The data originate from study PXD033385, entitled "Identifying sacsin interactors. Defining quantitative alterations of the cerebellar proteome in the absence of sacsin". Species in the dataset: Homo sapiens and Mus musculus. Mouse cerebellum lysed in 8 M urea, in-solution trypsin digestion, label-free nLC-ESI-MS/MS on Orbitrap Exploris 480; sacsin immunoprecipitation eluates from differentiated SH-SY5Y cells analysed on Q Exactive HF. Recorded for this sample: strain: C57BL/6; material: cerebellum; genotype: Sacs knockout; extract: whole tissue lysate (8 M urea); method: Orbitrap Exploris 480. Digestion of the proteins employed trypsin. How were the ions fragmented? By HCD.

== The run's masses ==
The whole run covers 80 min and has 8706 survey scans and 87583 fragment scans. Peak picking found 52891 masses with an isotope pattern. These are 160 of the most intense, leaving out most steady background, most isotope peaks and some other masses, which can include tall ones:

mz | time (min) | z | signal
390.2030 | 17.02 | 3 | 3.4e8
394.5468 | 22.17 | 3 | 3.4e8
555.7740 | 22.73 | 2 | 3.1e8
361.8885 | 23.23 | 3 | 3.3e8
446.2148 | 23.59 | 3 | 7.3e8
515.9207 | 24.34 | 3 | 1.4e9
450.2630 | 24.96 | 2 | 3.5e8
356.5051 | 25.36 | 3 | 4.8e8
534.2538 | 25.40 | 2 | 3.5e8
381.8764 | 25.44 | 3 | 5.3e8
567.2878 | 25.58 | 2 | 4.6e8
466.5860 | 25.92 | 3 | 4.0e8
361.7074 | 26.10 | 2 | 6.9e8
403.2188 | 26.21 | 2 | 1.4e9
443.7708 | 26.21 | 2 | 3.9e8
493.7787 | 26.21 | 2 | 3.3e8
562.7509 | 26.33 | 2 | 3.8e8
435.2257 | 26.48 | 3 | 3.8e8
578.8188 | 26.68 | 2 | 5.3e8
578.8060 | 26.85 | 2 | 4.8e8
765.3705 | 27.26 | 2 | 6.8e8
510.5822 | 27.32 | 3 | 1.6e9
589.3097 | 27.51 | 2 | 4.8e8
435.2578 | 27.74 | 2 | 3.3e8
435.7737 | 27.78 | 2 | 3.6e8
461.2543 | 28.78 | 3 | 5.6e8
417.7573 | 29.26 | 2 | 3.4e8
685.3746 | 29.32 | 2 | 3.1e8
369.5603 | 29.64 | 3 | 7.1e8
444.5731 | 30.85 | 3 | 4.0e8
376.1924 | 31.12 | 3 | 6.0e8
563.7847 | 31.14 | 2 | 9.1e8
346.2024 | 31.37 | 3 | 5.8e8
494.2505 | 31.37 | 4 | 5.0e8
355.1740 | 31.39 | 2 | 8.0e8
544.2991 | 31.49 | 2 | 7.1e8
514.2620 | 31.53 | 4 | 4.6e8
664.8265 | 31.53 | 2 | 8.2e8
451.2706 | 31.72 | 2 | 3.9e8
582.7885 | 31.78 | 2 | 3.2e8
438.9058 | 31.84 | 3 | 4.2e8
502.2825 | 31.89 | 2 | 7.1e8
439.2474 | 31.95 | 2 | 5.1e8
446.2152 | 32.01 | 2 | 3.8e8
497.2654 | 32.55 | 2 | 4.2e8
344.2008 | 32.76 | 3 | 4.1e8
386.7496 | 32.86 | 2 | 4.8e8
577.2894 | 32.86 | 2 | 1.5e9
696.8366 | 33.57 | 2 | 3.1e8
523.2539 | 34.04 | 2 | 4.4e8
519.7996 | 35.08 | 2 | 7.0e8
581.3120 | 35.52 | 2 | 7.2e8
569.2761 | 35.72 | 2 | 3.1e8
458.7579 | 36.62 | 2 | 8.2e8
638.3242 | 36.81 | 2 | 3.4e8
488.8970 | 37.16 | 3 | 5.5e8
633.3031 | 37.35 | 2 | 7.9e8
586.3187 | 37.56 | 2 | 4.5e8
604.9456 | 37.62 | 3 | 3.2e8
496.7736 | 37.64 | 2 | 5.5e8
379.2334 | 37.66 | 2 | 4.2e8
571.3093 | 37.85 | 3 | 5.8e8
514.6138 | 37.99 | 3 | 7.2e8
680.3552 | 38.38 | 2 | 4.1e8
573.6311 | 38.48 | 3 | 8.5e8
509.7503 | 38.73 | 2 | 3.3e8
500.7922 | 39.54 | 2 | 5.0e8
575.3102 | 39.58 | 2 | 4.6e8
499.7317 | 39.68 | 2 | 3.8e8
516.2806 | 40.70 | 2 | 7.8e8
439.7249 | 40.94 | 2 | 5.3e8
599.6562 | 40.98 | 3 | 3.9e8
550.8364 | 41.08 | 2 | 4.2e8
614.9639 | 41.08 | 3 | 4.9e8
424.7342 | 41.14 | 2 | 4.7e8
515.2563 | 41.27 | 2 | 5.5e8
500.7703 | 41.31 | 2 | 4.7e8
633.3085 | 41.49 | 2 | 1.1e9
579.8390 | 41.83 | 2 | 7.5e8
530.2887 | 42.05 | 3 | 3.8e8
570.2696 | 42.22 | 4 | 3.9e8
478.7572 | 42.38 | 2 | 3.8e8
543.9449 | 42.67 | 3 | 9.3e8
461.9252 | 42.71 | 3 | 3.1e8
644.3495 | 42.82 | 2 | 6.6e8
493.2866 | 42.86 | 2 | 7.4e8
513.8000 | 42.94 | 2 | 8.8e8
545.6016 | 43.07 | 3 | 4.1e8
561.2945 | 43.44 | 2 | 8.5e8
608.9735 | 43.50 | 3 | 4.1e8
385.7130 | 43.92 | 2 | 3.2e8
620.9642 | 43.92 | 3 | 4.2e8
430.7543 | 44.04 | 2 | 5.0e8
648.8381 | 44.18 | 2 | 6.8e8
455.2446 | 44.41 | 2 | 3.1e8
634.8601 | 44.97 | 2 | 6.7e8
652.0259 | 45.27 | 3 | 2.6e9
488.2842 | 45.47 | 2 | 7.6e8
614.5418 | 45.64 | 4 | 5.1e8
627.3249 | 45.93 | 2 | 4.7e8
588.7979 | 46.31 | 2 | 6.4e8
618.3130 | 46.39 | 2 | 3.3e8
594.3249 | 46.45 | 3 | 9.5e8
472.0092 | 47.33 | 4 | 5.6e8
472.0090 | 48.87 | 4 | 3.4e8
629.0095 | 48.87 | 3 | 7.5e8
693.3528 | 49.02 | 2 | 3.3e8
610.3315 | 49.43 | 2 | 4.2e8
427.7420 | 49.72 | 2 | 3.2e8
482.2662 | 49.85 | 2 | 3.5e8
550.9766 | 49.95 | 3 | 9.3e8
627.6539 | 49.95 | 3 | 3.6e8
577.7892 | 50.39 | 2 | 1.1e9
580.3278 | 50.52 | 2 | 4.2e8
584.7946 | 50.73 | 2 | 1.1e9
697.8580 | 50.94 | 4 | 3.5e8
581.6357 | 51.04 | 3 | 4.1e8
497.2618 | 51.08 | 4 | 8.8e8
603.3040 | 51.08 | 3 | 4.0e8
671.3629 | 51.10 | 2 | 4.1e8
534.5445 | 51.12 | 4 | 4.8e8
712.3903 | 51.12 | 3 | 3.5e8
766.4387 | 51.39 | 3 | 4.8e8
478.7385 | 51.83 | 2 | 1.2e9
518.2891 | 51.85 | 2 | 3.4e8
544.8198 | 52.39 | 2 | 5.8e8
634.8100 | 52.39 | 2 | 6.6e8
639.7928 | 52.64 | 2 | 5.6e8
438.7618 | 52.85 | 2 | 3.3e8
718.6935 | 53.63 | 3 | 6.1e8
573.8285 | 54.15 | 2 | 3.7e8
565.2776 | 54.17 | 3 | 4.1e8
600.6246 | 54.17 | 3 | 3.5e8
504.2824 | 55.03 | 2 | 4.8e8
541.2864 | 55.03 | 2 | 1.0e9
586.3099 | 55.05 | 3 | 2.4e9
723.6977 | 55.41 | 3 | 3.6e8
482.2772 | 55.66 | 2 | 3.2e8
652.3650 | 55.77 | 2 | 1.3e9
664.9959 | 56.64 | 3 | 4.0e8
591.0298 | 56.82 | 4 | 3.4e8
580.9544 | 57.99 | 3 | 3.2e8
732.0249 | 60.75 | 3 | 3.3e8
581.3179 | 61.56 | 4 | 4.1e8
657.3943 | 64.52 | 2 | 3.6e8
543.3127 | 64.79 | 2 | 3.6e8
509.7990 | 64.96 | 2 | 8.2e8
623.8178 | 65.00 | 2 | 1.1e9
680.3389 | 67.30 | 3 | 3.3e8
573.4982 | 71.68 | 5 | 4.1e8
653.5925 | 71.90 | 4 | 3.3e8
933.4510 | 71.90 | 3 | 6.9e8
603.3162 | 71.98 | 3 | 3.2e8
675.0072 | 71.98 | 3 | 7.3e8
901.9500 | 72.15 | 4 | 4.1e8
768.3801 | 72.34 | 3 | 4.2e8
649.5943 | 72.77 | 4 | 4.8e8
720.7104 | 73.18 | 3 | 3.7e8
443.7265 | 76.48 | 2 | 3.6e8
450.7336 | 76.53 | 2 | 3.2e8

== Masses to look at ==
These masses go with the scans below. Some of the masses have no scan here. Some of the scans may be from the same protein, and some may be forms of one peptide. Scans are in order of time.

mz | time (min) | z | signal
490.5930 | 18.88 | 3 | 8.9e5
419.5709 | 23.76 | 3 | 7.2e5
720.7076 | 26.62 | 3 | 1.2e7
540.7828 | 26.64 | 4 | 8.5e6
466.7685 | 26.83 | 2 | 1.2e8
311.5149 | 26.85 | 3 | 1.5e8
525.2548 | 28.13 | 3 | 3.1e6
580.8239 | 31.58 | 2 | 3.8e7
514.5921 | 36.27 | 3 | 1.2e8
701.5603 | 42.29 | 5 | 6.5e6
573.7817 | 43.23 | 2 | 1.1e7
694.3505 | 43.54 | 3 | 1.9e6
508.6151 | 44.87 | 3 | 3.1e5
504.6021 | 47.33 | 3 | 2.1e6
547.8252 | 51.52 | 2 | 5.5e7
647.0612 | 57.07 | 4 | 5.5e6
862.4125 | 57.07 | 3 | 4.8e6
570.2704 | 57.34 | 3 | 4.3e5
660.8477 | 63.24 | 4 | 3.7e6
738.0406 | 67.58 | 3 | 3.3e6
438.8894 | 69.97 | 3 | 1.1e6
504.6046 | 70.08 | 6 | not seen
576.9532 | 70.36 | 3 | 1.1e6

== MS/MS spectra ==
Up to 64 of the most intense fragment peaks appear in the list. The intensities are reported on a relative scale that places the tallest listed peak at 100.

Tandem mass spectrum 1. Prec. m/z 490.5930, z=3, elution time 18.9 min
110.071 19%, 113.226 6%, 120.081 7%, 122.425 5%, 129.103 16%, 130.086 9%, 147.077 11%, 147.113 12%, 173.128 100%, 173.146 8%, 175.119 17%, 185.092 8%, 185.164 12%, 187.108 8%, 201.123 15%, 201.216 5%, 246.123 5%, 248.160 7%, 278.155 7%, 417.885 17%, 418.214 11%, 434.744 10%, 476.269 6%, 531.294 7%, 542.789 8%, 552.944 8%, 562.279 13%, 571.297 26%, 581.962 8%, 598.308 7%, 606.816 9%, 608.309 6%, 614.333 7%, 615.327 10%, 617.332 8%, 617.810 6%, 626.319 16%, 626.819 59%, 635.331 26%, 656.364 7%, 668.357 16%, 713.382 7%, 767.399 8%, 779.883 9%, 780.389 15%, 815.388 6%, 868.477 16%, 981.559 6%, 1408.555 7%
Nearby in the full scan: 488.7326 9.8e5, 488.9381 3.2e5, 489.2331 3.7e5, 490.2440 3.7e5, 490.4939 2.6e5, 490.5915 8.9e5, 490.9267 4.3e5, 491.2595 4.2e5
Interpretation: SIQC(cam)LTVHRNGGK
Match confidence: 99%
Source protein: WD repeat-containing protein 1 (Wdr1, O88342)
Peak identities: 110.07 imm(H), 129.10 y1-H2O+, 130.09 y1-NH3+, 147.11 y1+, 173.13 a2+, 187.11 y2-NH3+, 201.12 b2+, 434.74 y8++, 531.29 y5+, 571.30 y10++, 626.32 y11-H2O++, 626.82 y11-NH3++, 635.33 y11++, 668.36 y6+, 868.48 y8+, 981.56 y9+

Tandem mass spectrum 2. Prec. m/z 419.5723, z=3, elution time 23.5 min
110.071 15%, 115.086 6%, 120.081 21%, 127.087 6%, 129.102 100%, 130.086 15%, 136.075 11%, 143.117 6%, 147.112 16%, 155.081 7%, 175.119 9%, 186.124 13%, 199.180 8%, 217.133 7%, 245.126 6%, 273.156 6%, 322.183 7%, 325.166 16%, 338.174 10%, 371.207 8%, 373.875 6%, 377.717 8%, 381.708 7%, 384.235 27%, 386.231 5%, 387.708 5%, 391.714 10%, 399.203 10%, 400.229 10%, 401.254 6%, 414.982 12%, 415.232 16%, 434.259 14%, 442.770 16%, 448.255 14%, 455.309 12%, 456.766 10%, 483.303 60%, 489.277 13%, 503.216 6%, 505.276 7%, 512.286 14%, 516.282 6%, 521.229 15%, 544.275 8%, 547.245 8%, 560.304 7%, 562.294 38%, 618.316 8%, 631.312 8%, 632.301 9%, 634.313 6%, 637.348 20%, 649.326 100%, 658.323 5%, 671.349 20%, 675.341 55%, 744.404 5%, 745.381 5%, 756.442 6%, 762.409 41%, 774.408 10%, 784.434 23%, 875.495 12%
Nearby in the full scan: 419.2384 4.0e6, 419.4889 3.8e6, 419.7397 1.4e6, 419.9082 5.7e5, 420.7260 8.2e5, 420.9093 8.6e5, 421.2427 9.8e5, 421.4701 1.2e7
Interpretation: (carb)-RIAVVGEGREK
Match confidence: 75%
Could also be: none of these, 25%
Source protein: WD repeat-containing protein 1 (Wdr1, O88342), if the peptide is right
Peak identities: 129.10 y1-H2O+, 130.09 y1-NH3+, 147.11 y1+, 338.17 y6++, 384.24 b3+, 387.71 y7++, 415.23 y3-NH3+, 455.31 a4+, 483.30 b4+, 489.28 y4+, 618.32 y5+, 675.34 y6+, 774.41 y7+

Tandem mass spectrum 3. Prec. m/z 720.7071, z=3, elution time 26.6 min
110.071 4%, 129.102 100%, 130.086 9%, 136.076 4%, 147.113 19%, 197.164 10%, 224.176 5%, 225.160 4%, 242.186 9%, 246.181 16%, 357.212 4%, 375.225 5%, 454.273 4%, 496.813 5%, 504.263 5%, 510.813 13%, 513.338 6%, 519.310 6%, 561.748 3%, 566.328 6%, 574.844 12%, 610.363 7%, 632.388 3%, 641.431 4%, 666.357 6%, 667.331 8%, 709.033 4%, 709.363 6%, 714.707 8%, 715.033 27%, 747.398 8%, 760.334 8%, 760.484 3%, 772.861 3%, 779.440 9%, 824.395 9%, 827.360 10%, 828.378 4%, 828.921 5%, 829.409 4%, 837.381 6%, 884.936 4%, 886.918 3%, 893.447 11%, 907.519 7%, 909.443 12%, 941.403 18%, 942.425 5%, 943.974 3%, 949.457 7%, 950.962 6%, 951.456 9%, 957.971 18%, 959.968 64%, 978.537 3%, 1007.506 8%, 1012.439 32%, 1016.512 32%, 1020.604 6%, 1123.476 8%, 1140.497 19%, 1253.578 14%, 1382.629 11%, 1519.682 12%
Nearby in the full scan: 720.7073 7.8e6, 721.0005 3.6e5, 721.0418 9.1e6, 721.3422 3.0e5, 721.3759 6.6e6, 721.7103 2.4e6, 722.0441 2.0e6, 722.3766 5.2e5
Interpretation: KLTGIKHELQANC(cam)YEEVK
Match confidence: 99%
Source protein: Cofilin-1 (Cfl1, P18760)
Peak identities: 110.07 imm(H), 129.10 y1-H2O+, 130.09 y1-NH3+, 136.08 imm(Y), 147.11 y1+, 224.18 b2-H2O+, 225.16 b2-NH3+, 242.19 b2+, 246.18 y2+, 357.21 y3-H2O+, 375.23 y3+, 454.27 b8++, 504.26 y4+, 510.81 b9++, 513.34 b5+, 561.75 y9-H2O++, 566.33 b10-NH3++, 574.84 b10++, 610.36 b11++, 641.43 b6+, 667.33 y5+, 714.71 parent-H2O+++, 715.03 parent-NH3+++, 747.40 b13++, 760.33 y12++, 760.48 b7-H2O+, 824.40 y13++, 827.36 y6+, 828.92 b14++, 884.94 b15-NH3++, 893.45 b15++, 909.44 y15++, 941.40 y7+, 949.46 b16-NH3++, 950.96 y16-H2O++, 951.46 y16-NH3++, 957.97 b16++, 959.97 y16++, 1007.51 b17++, 1012.44 y8+, 1016.51 y17++, 1123.48 y9-NH3+, 1140.50 y9+, 1253.58 y10+, 1382.63 y11+, 1519.68 y12+

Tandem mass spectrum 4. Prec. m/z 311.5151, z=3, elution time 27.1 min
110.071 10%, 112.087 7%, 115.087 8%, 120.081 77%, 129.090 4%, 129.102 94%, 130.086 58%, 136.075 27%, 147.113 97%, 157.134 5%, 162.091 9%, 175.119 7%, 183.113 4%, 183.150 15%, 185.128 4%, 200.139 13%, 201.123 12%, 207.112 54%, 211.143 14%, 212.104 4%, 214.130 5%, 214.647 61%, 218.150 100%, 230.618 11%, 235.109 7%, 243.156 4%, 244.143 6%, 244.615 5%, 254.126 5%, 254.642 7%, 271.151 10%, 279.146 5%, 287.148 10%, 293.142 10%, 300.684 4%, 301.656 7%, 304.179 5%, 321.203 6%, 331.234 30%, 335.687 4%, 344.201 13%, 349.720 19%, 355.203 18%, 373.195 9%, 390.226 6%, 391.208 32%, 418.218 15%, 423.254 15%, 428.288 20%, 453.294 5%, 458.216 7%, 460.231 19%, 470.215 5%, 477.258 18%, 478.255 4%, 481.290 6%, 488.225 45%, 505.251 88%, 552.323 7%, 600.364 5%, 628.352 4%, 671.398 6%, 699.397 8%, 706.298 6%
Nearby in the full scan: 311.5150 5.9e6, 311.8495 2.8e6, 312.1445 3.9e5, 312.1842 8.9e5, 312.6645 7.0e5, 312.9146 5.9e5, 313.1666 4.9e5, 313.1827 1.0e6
Interpretation: SFRNPLAK
Match confidence: 99%
Source protein: Alpha-enolase (Eno1, P17182)
Peak identities: 112.09 imm(R-NH3), 120.08 imm(F), 129.10 y1-H2O+, 130.09 y1-NH3+, 147.11 y1+, 157.13 internal-LA-CO, 183.15 internal-PL-CO, 185.13 internal-LA, 200.14 y2-H2O+, 201.12 y2-NH3+, 207.11 a2+, 211.14 internal-PL, 212.10 internal-NP, 214.65 y4++, 218.15 y2+, 235.11 b2+, 243.16 internal-RN-CO, 244.62 b4-NH3++, 271.15 internal-RN, 293.14 b5-NH3++, 301.66 b5++, 304.18 internal-FR, 331.23 y3+, 349.72 y6++, 373.20 b3-H2O+, 391.21 b3+, 418.22 internal-FRN, 423.25 y7++, 428.29 y4+, 477.26 a4+, 481.29 internal-RNPL, 488.23 b4-NH3+, 505.25 b4+

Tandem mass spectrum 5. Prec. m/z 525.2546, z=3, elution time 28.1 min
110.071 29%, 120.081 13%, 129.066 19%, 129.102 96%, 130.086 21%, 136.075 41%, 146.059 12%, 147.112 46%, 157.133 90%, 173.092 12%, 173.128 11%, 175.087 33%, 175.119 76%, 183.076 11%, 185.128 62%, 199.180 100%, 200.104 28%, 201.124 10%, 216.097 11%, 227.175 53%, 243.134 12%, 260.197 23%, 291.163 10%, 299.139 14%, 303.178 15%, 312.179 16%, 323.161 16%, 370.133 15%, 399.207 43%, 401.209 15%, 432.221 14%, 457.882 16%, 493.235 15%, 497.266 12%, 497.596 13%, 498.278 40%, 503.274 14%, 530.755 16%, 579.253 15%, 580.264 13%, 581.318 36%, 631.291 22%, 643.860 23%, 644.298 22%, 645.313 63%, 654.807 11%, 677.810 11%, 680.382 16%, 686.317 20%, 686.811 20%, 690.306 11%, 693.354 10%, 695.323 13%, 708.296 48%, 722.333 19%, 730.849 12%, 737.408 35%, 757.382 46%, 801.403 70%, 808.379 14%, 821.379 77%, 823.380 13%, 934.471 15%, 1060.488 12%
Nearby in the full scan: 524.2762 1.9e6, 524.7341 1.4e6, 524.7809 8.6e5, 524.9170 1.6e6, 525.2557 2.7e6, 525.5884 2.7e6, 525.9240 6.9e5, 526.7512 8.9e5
Interpretation: LAQSNGW(ox)GVM(ox)VSHR
Match confidence: 75%
Could also be: none of these, 25%
Source protein: Alpha-enolase (Eno1, P17182) (or a close relative), if the peptide is right
Peak identities: 110.07 imm(H), 157.13 a2+, 175.12 y1+, 185.13 b2+, 291.16 y5-CH4SO++, 312.18 y2+, 323.16 y5++, 399.21 y3+, 401.21 y7++, 493.24 y8-H2O++, 498.28 y4+, 530.76 y9++, 579.25 y10-NH3++, 581.32 y5-CH4SO+, 631.29 y11++, 645.31 y5+, 680.38 y6-CH4SO+, 686.32 y12-H2O++, 686.81 y12-NH3++, 695.32 y12++, 722.33 y13-NH3++, 730.85 y13++, 737.41 y7-CH4SO+, 801.40 y7+, 1060.49 y9+

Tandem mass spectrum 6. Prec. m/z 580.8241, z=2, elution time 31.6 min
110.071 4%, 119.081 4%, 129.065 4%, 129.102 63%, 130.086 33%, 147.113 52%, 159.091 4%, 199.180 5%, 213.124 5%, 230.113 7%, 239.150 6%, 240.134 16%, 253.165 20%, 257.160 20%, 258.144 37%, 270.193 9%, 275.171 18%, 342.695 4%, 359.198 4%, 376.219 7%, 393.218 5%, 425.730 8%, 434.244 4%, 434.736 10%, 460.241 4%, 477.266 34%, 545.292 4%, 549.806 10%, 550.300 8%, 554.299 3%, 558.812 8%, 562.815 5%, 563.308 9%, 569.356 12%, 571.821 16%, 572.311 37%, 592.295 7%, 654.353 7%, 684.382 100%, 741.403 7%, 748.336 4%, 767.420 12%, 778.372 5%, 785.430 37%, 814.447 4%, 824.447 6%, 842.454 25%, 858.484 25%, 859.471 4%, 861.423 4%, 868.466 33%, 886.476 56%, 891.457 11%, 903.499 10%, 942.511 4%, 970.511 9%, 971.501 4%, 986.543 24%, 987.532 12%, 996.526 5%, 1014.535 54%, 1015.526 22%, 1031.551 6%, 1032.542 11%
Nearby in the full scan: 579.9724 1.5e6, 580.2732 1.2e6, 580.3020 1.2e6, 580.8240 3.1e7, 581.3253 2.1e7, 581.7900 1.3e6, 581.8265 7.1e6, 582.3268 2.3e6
Interpretation: LRIWDTTQK
Match confidence: 99%
Source protein: WD repeat-containing protein 1 (Wdr1, O88342)
Peak identities: 129.10 y1-H2O+, 130.09 y1-NH3+, 147.11 y1+, 159.09 imm(W), 230.11 internal-TQ, 253.17 b2-NH3+, 257.16 y2-H2O+, 258.14 y2-NH3+, 270.19 b2+, 275.17 y2+, 342.70 b5++, 376.22 y3+, 393.22 b6++, 434.74 b7-H2O++, 460.24 y4-NH3+, 477.27 y4+, 569.36 b4+, 571.82 parent-H2O++, 572.31 parent-NH3++, 592.30 y5+, 684.38 b5+, 767.42 b6-H2O+, 778.37 y6+, 785.43 b6+, 858.48 a7+, 868.47 b7-H2O+, 886.48 b7+, 891.46 y7+, 986.54 a8+, 996.53 b8-H2O+, 1014.54 b8+

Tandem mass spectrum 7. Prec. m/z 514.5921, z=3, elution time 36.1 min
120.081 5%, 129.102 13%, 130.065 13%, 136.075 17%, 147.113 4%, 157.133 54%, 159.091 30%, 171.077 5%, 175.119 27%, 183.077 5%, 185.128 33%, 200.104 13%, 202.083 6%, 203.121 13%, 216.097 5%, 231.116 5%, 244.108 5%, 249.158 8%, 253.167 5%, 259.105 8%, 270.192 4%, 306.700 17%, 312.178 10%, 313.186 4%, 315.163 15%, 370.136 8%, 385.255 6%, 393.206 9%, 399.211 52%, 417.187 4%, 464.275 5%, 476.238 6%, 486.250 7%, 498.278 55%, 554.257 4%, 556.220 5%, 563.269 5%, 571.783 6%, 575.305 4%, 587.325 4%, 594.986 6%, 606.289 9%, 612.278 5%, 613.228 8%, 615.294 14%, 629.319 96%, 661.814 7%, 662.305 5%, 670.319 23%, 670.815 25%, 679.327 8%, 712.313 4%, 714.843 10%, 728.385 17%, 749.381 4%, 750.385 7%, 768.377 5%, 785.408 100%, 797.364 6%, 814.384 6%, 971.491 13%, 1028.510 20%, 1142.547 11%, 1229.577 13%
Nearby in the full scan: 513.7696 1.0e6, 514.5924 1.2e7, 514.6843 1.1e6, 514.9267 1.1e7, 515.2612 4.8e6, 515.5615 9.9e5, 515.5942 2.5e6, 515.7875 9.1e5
Interpretation: LAQSNGWGVMVSHR
Match confidence: 99%
Source protein: Alpha-enolase (Eno1, P17182) (or a close relative)
Peak identities: 157.13 a2+, 159.09 imm(W), 175.12 y1+, 185.13 b2+, 200.10 internal-AQ, 202.08 internal-SN, 203.12 internal-VM-CO, 216.10 internal-QS, 231.12 internal-VM, 244.11 internal-GW, 259.11 internal-SNG, 312.18 y2+, 313.19 b3+, 315.16 y5++, 393.21 y7++, 399.21 y3+, 486.25 y8++, 498.28 y4+, 554.26 b6-NH3+, 563.27 y10-NH3++, 571.78 y10++, 606.29 y11-H2O++, 615.29 y11++, 629.32 y5+, 670.32 y12-H2O++, 670.82 y12-NH3++, 679.33 y12++, 714.84 y13++, 728.39 y6+, 768.38 y7-NH3+, 785.41 y7+, 797.36 b8-NH3+, 814.38 b8+, 971.49 y8+, 1028.51 y9+, 1142.55 y10+, 1229.58 y11+

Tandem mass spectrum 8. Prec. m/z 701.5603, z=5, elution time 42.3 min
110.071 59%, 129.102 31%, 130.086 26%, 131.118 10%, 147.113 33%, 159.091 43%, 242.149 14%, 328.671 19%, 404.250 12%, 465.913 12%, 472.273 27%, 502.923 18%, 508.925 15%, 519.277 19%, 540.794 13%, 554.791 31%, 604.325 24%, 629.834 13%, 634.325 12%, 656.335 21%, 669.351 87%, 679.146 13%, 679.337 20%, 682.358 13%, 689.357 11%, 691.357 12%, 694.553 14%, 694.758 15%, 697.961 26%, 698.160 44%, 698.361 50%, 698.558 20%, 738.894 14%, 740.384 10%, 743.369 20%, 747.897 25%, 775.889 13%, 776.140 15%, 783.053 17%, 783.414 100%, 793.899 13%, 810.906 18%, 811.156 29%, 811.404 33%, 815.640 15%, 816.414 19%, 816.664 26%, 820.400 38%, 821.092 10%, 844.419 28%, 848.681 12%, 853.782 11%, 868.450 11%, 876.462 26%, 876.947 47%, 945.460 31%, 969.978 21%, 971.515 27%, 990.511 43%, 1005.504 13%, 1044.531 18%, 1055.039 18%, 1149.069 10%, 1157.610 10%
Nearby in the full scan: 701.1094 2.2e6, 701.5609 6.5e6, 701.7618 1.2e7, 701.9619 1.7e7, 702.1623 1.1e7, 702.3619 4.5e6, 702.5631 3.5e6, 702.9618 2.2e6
Interpretation: IQDAHRLHHVSSLAWLDEHTLVTTSHDASVK
Match confidence: 99%
Source protein: WD repeat-containing protein 1 (Wdr1, O88342)
Peak identities: 110.07 imm(H), 129.10 y1-H2O+, 130.09 y1-NH3+, 147.11 y1+, 159.09 imm(W), 242.15 b2+, 328.67 y6++, 404.25 y4+, 465.91 y13+++, 508.93 y14+++, 519.28 y5+, 554.79 b9++, 604.33 b10++, 629.83 y12++, 656.34 y6+, 682.36 b12-H2O++, 689.36 y13-H2O++, 691.36 b12++, 697.96 parent-H2O^5, 698.16 parent-NH3^5, 698.36 y13++, 738.89 b13-H2O++, 743.37 y7+, 747.90 b13++, 783.05 b20+++, 783.41 b14++, 820.40 y15++, 844.42 y8+, 853.78 b22+++, 876.46 b15++, 876.95 y16++, 945.46 y9+, 969.98 y17++, 971.52 b8+, 990.51 b17++, 1005.50 y18++, 1044.53 y10+, 1055.04 b18++, 1149.07 y21++, 1157.61 y11+

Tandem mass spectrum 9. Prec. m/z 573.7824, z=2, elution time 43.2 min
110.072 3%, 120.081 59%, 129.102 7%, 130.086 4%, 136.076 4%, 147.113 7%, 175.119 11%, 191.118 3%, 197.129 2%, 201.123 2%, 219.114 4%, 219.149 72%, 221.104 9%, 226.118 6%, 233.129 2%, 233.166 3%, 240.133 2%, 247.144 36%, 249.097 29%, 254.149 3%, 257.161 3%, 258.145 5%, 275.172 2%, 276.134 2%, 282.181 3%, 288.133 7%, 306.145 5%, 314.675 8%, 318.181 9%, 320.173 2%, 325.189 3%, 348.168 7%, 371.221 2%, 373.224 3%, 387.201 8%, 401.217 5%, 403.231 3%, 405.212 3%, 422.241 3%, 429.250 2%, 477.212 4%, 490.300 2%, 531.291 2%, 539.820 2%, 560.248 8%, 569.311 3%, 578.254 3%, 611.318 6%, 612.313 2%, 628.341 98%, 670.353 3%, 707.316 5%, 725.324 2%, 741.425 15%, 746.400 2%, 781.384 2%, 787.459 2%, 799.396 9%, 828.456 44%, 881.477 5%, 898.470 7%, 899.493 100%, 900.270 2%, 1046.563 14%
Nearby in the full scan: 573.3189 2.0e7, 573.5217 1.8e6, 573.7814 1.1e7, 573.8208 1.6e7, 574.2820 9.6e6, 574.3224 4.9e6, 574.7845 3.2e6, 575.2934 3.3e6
Interpretation: (pyro)-QHVETFFQK
Match confidence: 99%
Source protein: Kv channel-interacting protein 4 (Kcnip4, Q6PHZ8)
Peak identities: 110.07 imm(H), 120.08 imm(F), 129.10 y1-H2O+, 130.09 y1-NH3+, 147.11 y1+, 221.10 a2+, 249.10 b2+, 257.16 y2-H2O+, 258.15 y2-NH3+, 275.17 y2+, 320.17 a3+, 348.17 b3+, 405.21 y3-NH3+, 422.24 y3+, 477.21 b4+, 560.25 b5-H2O+, 569.31 y4+, 578.25 b5+, 670.35 y5+, 707.32 b6-H2O+, 725.32 b6+, 781.38 y6-H2O+, 799.40 y6+, 898.47 y7+
Probably co-isolated: VFASLPQVER, charge 2, m/z 573.32; its peaks: 175.12 y1+, 247.14 b2+, 318.18 b3+, 403.23 y3+, 531.29 y4+, 628.34 y5+, 741.43 y6+, 828.46 y7+, 899.49 y8+, 1046.56 y9+

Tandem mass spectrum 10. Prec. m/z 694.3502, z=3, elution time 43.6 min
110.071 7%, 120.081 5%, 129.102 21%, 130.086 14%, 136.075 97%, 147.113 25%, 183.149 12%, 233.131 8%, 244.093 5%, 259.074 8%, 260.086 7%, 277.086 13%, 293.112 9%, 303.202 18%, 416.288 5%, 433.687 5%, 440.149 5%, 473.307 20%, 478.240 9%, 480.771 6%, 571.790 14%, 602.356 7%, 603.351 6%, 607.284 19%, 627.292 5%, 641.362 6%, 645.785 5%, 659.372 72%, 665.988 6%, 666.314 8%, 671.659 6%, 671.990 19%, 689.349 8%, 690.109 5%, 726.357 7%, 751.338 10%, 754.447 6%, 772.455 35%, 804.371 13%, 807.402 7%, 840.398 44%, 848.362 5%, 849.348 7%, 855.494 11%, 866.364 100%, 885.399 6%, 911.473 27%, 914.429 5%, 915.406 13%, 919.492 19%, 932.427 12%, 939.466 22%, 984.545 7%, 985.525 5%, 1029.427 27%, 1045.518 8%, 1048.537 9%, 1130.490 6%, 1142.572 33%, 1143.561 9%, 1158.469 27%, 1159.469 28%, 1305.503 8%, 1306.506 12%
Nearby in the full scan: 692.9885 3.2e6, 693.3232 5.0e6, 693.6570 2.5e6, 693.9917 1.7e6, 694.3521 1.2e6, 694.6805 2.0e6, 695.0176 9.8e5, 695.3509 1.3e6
Interpretation: GRYYSVNVPIQDGIQDEK
Match confidence: 99%
Source protein: Histone deacetylase 8 (Hdac8, Q8VH37)
Peak identities: 129.10 y1-H2O+, 130.09 y1-NH3+, 136.08 imm(Y), 147.11 y1+, 571.79 y10++, 627.29 b5+, 689.35 y6+, 726.36 b6+, 804.37 y7+, 840.40 b7+, 911.47 a8+, 914.43 y8-H2O+, 915.41 y8-NH3+, 932.43 y8+, 939.47 b8+, 1045.52 y9+, 1142.57 y10+
Probably co-isolated: RTGYESGDYEM(ox)LGEGLGVK, charge 3, m/z 692.99; its peaks: 303.20 y3+, 416.29 y4+, 473.31 y5+, 478.24 b4+, 602.36 y6+, 607.28 b5+, 659.37 y7+, 751.34 b7+, 772.46 y8+, 866.36 b8+, 919.49 y9+, 1029.43 b9+, 1048.54 y10+, 1158.47 b10+, 1305.50 b11+

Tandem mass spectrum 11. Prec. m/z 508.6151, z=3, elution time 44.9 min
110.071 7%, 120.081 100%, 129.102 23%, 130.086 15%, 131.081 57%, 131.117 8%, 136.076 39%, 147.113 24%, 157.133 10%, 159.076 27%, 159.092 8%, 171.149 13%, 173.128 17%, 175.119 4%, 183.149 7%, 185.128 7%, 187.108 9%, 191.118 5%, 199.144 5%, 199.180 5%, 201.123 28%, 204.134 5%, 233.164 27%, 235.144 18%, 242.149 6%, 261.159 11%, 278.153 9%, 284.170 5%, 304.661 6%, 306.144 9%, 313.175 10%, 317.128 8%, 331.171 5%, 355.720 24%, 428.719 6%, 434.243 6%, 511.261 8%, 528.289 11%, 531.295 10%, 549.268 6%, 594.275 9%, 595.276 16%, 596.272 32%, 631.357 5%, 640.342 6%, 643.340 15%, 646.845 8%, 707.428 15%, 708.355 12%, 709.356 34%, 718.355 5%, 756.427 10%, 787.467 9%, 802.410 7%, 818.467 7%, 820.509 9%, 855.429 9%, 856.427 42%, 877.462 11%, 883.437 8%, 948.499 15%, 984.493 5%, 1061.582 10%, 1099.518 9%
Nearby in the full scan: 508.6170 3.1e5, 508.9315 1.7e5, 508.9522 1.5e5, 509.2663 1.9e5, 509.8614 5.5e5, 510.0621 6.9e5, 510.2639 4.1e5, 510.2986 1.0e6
Interpretation: VYSILASTLKDEGK
Match confidence: 90%
Source protein: WD repeat-containing protein 1 (Wdr1, O88342)
Peak identities: 129.10 y1-H2O+, 130.09 y1-NH3+, 136.08 imm(Y), 147.11 y1+, 187.11 y2-NH3+, 204.13 y2+, 235.14 a2+, 531.30 y10++, 631.36 y12++, 877.46 y8+, 948.50 y9+, 1061.58 y10+
Probably co-isolated: LQALDTGWNELHK, charge 3, m/z 508.93; its peaks: 242.15 b2+, 284.17 y2+, 640.34 y5+, 883.44 y7+, 984.49 y8+, 1099.52 y9+

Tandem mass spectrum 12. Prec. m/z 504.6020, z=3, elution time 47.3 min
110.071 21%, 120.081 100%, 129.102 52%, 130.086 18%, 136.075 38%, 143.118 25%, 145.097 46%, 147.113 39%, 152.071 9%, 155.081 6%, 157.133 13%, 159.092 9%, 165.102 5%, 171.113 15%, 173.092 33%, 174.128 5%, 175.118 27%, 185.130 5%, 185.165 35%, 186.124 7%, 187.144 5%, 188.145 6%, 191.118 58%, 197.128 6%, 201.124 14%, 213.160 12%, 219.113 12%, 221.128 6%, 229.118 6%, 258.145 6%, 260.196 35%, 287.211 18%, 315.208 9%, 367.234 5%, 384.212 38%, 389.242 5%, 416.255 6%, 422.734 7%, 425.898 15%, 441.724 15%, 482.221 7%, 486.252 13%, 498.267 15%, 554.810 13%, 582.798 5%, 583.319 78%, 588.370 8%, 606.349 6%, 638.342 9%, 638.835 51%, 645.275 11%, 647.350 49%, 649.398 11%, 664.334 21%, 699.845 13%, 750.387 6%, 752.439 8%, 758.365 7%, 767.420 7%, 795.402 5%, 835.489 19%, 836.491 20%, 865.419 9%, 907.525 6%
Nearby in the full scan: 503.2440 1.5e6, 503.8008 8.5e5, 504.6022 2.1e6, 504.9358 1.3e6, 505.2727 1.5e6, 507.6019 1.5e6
Interpretation: AFQGLLDSYSVRR
Match confidence: 99%
Source protein: Nicotinate phosphoribosyltransferase (Naprt, Q8CC86)
Peak identities: 120.08 imm(F), 136.08 imm(Y), 143.12 internal-GL-CO, 171.11 internal-GL, 175.12 y1+, 191.12 a2+, 201.12 internal-LD-CO, 219.11 b2+, 229.12 internal-LD, 384.21 y6++, 441.72 y7++, 498.27 y8++, 554.81 y9++, 583.32 y10++, 638.34 y11-H2O++, 638.84 y11-NH3++, 647.35 y11++, 750.39 y6-NH3+, 767.42 y6+, 865.42 y7-NH3+

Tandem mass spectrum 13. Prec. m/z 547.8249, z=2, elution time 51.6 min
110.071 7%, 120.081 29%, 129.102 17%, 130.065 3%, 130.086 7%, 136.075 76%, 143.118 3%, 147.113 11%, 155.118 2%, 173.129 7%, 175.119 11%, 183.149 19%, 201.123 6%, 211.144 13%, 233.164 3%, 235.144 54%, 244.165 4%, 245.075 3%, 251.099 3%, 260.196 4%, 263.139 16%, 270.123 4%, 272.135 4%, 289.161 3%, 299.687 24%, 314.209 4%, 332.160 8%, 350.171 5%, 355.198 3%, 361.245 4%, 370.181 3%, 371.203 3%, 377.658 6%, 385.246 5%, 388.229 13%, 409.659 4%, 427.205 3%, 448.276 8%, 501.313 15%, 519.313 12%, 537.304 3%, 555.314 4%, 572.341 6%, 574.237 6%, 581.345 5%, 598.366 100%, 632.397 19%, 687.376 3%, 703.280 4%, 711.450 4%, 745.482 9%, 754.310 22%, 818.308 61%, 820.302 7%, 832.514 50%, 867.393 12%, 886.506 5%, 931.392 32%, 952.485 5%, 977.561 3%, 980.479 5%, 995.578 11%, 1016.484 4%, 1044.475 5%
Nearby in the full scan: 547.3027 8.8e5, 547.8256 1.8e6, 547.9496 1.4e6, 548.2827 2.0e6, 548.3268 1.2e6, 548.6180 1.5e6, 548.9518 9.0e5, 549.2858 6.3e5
Relative to scan 11, this peptide measures about 429.19 Da lighter. Recurring here: that scan's y1+. Shifted by that mass: that scan's y8+ to 448.28 (y4+ here), y9+ to 519.31 (y5+ here), y10+ to 632.40 (y6+ here).
Interpretation: VYSILASTLK
Match confidence: 99%
Source protein: WD repeat-containing protein 1 (Wdr1, O88342)
Peak identities: 129.10 y1-H2O+, 130.09 y1-NH3+, 136.08 imm(Y), 147.11 y1+, 235.14 a2+, 260.20 y2+, 263.14 b2+, 314.21 internal-SIL, 332.16 b3-H2O+, 350.17 b3+, 361.25 y3+, 385.25 internal-SILA, 448.28 y4+, 519.31 y5+, 632.40 y6+, 745.48 y7+, 832.51 y8+, 977.56 y9-H2O+, 995.58 y9+

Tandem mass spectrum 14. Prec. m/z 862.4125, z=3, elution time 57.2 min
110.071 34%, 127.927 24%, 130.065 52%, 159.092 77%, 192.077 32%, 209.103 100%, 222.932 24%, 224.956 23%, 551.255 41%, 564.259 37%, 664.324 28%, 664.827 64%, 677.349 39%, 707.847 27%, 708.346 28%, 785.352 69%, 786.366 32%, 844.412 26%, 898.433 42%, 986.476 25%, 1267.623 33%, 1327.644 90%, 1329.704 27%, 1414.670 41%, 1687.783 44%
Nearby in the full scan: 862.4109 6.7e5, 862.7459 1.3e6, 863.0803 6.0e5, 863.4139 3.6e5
Interpretation: AHDGGIYAISWSPDSTHLLSASGDK
Match confidence: 90%
Source protein: WD repeat-containing protein 1 (Wdr1, O88342)
Peak identities: 110.07 imm(H), 159.09 imm(W), 209.10 b2+, 551.26 b6+, 564.26 y6+, 664.32 y13++, 677.35 y7+, 707.85 y14++, 708.35 y14++ iso1, 785.35 b8+, 844.41 y16++, 898.43 b9+, 1327.64 y13+, 1414.67 y14+, 1687.78 y16+

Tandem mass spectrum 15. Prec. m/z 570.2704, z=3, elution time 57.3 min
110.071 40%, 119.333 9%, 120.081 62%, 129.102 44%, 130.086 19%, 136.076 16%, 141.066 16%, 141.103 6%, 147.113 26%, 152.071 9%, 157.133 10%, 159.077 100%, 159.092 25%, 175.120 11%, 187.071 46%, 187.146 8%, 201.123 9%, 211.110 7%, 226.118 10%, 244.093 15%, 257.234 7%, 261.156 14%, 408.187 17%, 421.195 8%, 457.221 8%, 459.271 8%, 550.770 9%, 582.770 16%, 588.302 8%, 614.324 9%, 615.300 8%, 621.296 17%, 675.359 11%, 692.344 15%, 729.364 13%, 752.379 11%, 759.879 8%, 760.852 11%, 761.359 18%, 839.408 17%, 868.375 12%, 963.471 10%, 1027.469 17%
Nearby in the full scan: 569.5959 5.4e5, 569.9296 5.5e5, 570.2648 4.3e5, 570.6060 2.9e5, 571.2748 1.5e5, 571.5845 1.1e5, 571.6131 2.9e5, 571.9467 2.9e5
Interpretation: DAGLWHGMFANVM(ox)NK picked at isotope +2
Match confidence: 90%
Source protein: Disco-interacting protein 2 homolog B (Dip2b, Q3UH60)
Peak identities: 110.07 imm(H), 120.08 imm(F), 129.10 y1-H2O+, 130.09 y1-NH3+, 147.11 y1+, 159.08 a2+, 159.09 imm(W), 187.07 b2+, 244.09 b3+, 261.16 y2+, 408.19 y3+, 550.77 y10-CH4SO++, 582.77 y10++, 621.30 y5+, 692.34 y6+, 760.85 y13++, 761.36 y13++ iso1, 839.41 y7+, 868.38 b8+, 963.47 y9-CH4SO+, 1027.47 y9+

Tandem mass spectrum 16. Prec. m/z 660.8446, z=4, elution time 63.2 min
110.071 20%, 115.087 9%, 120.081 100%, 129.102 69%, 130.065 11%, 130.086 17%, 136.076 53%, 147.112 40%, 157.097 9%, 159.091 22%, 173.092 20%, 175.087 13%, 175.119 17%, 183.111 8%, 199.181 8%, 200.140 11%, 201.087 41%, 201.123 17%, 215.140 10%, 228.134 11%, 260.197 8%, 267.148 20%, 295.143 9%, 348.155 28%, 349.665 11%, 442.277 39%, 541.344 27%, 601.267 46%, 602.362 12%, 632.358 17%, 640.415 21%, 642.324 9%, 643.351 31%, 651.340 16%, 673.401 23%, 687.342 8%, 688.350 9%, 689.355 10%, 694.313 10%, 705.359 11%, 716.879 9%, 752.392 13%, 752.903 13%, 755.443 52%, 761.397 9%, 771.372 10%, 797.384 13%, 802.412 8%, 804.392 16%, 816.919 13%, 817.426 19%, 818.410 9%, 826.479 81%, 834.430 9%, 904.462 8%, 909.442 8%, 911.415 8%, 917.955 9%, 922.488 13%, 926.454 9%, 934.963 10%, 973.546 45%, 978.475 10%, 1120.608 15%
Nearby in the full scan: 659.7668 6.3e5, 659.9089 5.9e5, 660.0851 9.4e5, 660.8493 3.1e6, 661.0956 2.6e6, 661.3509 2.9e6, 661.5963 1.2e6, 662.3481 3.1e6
Interpretation: ARSGDNPVYIWGHSLGTGVATNLVR
Match confidence: 90%
Source protein: Lysophosphatidylserine lipase ABHD12 (Abhd12, Q99LR1)
Peak identities: 110.07 imm(H), 136.08 imm(Y), 159.09 imm(W), 175.12 y1+, 228.13 internal-GVA, 349.67 b7++, 601.27 b6+, 602.36 y5+, 673.40 y6+, 755.44 y7-NH3+, 797.38 b8+, 818.41 b15-H2O++, 922.49 y17++, 926.45 b18-NH3++, 934.96 b18++

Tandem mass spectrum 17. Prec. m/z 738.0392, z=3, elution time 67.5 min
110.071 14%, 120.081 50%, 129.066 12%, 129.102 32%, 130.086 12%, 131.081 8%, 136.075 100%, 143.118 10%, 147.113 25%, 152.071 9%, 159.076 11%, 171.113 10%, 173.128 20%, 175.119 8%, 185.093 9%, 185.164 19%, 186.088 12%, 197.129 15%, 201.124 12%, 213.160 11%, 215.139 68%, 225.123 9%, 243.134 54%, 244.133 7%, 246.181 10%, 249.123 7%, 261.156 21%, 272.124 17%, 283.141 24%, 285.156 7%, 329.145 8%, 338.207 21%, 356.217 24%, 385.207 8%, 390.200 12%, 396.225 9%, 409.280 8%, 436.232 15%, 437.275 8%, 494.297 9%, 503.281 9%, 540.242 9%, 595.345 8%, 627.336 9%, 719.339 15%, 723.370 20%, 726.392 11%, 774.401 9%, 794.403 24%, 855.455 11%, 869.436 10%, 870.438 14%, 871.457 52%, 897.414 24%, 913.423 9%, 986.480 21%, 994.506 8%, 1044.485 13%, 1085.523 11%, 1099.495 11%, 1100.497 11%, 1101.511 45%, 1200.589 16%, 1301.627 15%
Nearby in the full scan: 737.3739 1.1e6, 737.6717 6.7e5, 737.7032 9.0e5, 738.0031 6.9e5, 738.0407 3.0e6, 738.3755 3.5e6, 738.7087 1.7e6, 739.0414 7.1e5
Interpretation: EILVGDVGQTVDDP(ox)YTTFVK
Match confidence: 60%
Could also be: none of these, 40%
Source protein: Cofilin-1 (Cfl1, P18760), if the peptide is right
Peak identities: 120.08 imm(F), 129.10 y1-H2O+, 130.09 y1-NH3+, 136.08 imm(Y), 147.11 y1+, 173.13 internal-TV-CO, 185.16 internal-LV-CO, 186.09 internal-GQ, 197.13 y3++, 201.12 internal-TV, 213.16 internal-LV, 215.14 a2+, 225.12 b2-H2O+, 243.13 b2+, 246.18 y2+, 249.12 internal-TF, 272.12 internal-VGD, 285.16 internal-VGQ, 329.15 internal-GDVG, 338.21 b3-H2O+, 356.22 b3+, 385.21 internal-LVGD, 436.23 y7++, 437.28 b4-H2O+, 494.30 y4+, 595.35 y5+, 627.34 b6+, 871.46 y7+, 986.48 y8+, 1101.51 y9+, 1200.59 y10+, 1301.63 y11+

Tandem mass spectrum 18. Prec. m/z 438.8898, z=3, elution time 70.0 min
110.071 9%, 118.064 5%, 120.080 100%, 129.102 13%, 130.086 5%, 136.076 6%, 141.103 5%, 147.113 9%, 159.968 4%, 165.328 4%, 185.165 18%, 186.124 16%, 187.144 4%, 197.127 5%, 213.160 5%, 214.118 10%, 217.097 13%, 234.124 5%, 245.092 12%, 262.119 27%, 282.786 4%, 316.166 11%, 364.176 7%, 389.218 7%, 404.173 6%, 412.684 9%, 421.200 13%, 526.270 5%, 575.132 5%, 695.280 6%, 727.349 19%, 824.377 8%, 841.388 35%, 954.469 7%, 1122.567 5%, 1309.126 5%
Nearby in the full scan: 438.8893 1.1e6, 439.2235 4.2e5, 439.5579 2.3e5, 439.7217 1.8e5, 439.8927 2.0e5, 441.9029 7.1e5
Interpretation: FNVINGGSHAGNK
Match confidence: 99%
Source protein: Alpha-enolase (Eno1, P17182) (or a close relative)
Peak identities: 110.07 imm(H), 120.08 imm(F), 129.10 y1-H2O+, 130.09 y1-NH3+, 147.11 y1+, 185.17 internal-VI-CO, 186.12 internal-NV-CO, 213.16 internal-VI, 214.12 internal-NV, 234.12 a2+, 245.09 b2-NH3+, 262.12 b2+, 364.18 y8++, 389.22 y4+, 412.68 y9-NH3++, 421.20 y9++, 526.27 y5+, 727.35 y8+, 824.38 y9-NH3+, 841.39 y9+, 954.47 y10+

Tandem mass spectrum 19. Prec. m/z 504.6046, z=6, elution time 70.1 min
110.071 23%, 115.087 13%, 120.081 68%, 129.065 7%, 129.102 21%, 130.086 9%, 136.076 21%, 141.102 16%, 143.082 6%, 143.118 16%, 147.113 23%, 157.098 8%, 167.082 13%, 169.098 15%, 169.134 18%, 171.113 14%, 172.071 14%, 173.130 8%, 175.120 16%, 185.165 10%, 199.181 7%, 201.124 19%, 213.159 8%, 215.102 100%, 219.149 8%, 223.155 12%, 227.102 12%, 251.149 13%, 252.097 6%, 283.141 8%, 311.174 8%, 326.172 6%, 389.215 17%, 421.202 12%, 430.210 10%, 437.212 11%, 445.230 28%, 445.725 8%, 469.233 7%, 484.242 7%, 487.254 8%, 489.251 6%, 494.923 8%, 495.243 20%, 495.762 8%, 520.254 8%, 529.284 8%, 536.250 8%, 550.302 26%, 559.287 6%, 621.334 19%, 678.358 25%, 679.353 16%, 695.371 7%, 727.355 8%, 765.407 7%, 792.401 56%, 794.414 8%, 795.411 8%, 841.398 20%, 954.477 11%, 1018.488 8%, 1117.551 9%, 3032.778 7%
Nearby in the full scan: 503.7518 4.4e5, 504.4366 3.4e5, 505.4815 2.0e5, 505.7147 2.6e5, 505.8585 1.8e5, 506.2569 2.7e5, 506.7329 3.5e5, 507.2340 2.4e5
Interpretation: HIADLAGNPEVILPVPAFNVINGGSHAGNK picked at isotope +1
Match confidence: 90%
Could also be: HIADLAGNPDLILPVPAFNVINGGSHAGNK picked at isotope +1, 5%
Source protein: Alpha-enolase (Eno1, P17182)
Peak identities (top candidate): 110.07 imm(H), 120.08 imm(F), 129.07 internal-AG, 129.10 y1-H2O+, 130.09 y1-NH3+, 141.10 internal-PA-CO, 147.11 y1+, 169.10 internal-PA, 172.07 internal-GN, 185.17 internal-VI-CO, 213.16 internal-VI, 223.16 a2+, 227.10 internal-PE, 251.15 b2+, 311.17 b6++, 326.17 internal-PEV, 389.22 y4+, 421.20 y9++, 430.21 internal-PAFN, 437.21 b4+, 445.23 b9++, 469.23 y10-NH3++, 494.92 y15+++, 550.30 b5+, 559.29 b11++, 621.33 b6+, 678.36 b7+, 727.36 y8+, 792.40 b8+, 841.40 y9+, 954.48 y10+, 1018.49 b10+, 1117.55 b11+

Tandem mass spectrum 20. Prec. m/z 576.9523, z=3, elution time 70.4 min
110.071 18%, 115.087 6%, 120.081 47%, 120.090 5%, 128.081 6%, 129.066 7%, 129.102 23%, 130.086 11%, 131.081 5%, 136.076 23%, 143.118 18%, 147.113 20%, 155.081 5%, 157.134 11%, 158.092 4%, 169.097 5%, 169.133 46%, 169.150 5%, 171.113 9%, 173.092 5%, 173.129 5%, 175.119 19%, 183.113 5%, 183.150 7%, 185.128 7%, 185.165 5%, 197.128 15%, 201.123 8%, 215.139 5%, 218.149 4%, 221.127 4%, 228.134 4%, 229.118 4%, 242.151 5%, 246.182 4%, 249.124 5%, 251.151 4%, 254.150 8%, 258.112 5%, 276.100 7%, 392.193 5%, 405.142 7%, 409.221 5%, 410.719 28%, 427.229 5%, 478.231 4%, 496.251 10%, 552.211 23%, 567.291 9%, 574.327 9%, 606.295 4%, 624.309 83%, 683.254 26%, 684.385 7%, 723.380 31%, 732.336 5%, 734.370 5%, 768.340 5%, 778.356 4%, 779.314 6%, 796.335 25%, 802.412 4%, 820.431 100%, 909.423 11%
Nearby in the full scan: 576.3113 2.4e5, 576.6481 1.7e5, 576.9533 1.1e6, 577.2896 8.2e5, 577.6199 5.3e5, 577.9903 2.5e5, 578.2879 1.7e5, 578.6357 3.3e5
Interpretation: M(ox)QEFMILPVGASSFR
Match confidence: 99%
Source protein: Alpha-enolase (Eno1, P17182)
Peak identities: 120.08 imm(F), 129.07 internal-GA, 158.09 y1-NH3+, 169.13 internal-PV-CO, 175.12 y1+, 197.13 internal-PV, 228.13 internal-VGA, 254.15 internal-PVG, 276.10 b2+, 392.19 y3-NH3+, 405.14 b3+, 409.22 y3+, 410.72 y8++, 496.25 y4+, 552.21 b4+, 567.29 y5+, 606.30 y6-H2O+, 624.31 y6+, 683.25 b5+, 723.38 y7+, 732.34 b6-CH4SO+, 768.34 a6+, 779.31 b6-NH3+, 796.34 b6+, 802.41 y8-H2O+, 820.43 y8+, 909.42 b7+

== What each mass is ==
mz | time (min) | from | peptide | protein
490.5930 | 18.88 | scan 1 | SIQC(cam)LTVHRNGGK | Wdr1
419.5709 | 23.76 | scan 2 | (carb)-RIAVVGEGREK (uncertain) | Wdr1, if the peptide is right
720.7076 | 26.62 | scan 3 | KLTGIKHELQANC(cam)YEEVK | Cfl1
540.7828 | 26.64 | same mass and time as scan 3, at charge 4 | KLTGIKHELQANC(cam)YEEVK | Cfl1
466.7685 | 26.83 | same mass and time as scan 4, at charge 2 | SFRNPLAK | Eno1
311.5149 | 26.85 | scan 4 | SFRNPLAK | Eno1
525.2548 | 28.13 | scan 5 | LAQSNGW(ox)GVM(ox)VSHR (uncertain) | Eno1 (or a close relative), if the peptide is right
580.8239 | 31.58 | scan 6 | LRIWDTTQK | Wdr1
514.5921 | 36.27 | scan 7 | LAQSNGWGVMVSHR | Eno1 (or a close relative)
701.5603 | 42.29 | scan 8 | IQDAHRLHHVSSLAWLDEHTLVTTSHDASVK | Wdr1
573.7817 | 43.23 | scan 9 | (pyro)-QHVETFFQK | Kcnip4
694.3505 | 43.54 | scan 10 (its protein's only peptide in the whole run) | GRYYSVNVPIQDGIQDEK | Hdac8 (rests on one peptide)
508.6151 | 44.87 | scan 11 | VYSILASTLKDEGK | Wdr1
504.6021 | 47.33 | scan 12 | AFQGLLDSYSVRR | Naprt
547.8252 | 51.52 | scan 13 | VYSILASTLK | Wdr1
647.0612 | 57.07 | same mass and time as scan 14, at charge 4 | AHDGGIYAISWSPDSTHLLSASGDK | Wdr1
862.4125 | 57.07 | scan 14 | AHDGGIYAISWSPDSTHLLSASGDK | Wdr1
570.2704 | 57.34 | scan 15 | DAGLWHGMFANVM(ox)NK picked at isotope +2 | Dip2b
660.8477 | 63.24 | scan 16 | ARSGDNPVYIWGHSLGTGVATNLVR | Abhd12
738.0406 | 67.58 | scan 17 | EILVGDVGQTVDDP(ox)YTTFVK (uncertain) | Cfl1, if the peptide is right
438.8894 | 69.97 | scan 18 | FNVINGGSHAGNK | Eno1 (or a close relative)
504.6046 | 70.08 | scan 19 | HIADLAGNPEVILPVPAFNVINGGSHAGNK picked at isotope +1 | Eno1
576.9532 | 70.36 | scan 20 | M(ox)QEFMILPVGASSFR | Eno1

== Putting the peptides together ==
- Scans 1, 6, 8, 11, 13 and 14: 6 peptides of WD repeat-containing protein 1 (Wdr1, O88342). These scans cover residues 82-90, 232-256, 322-334, 471-484 and 570-600 of its 606 residues. Scan 2 may belong here too.
- Scans 4, 7, 18, 19 and 20: 5 peptides of Alpha-enolase (Eno1, P17182). These scans cover residues 133-162, 165-179, 359-372 and 427-434 of its 434 residues. 2 of the peptides could also come from a close relative. Scan 5 may belong here too.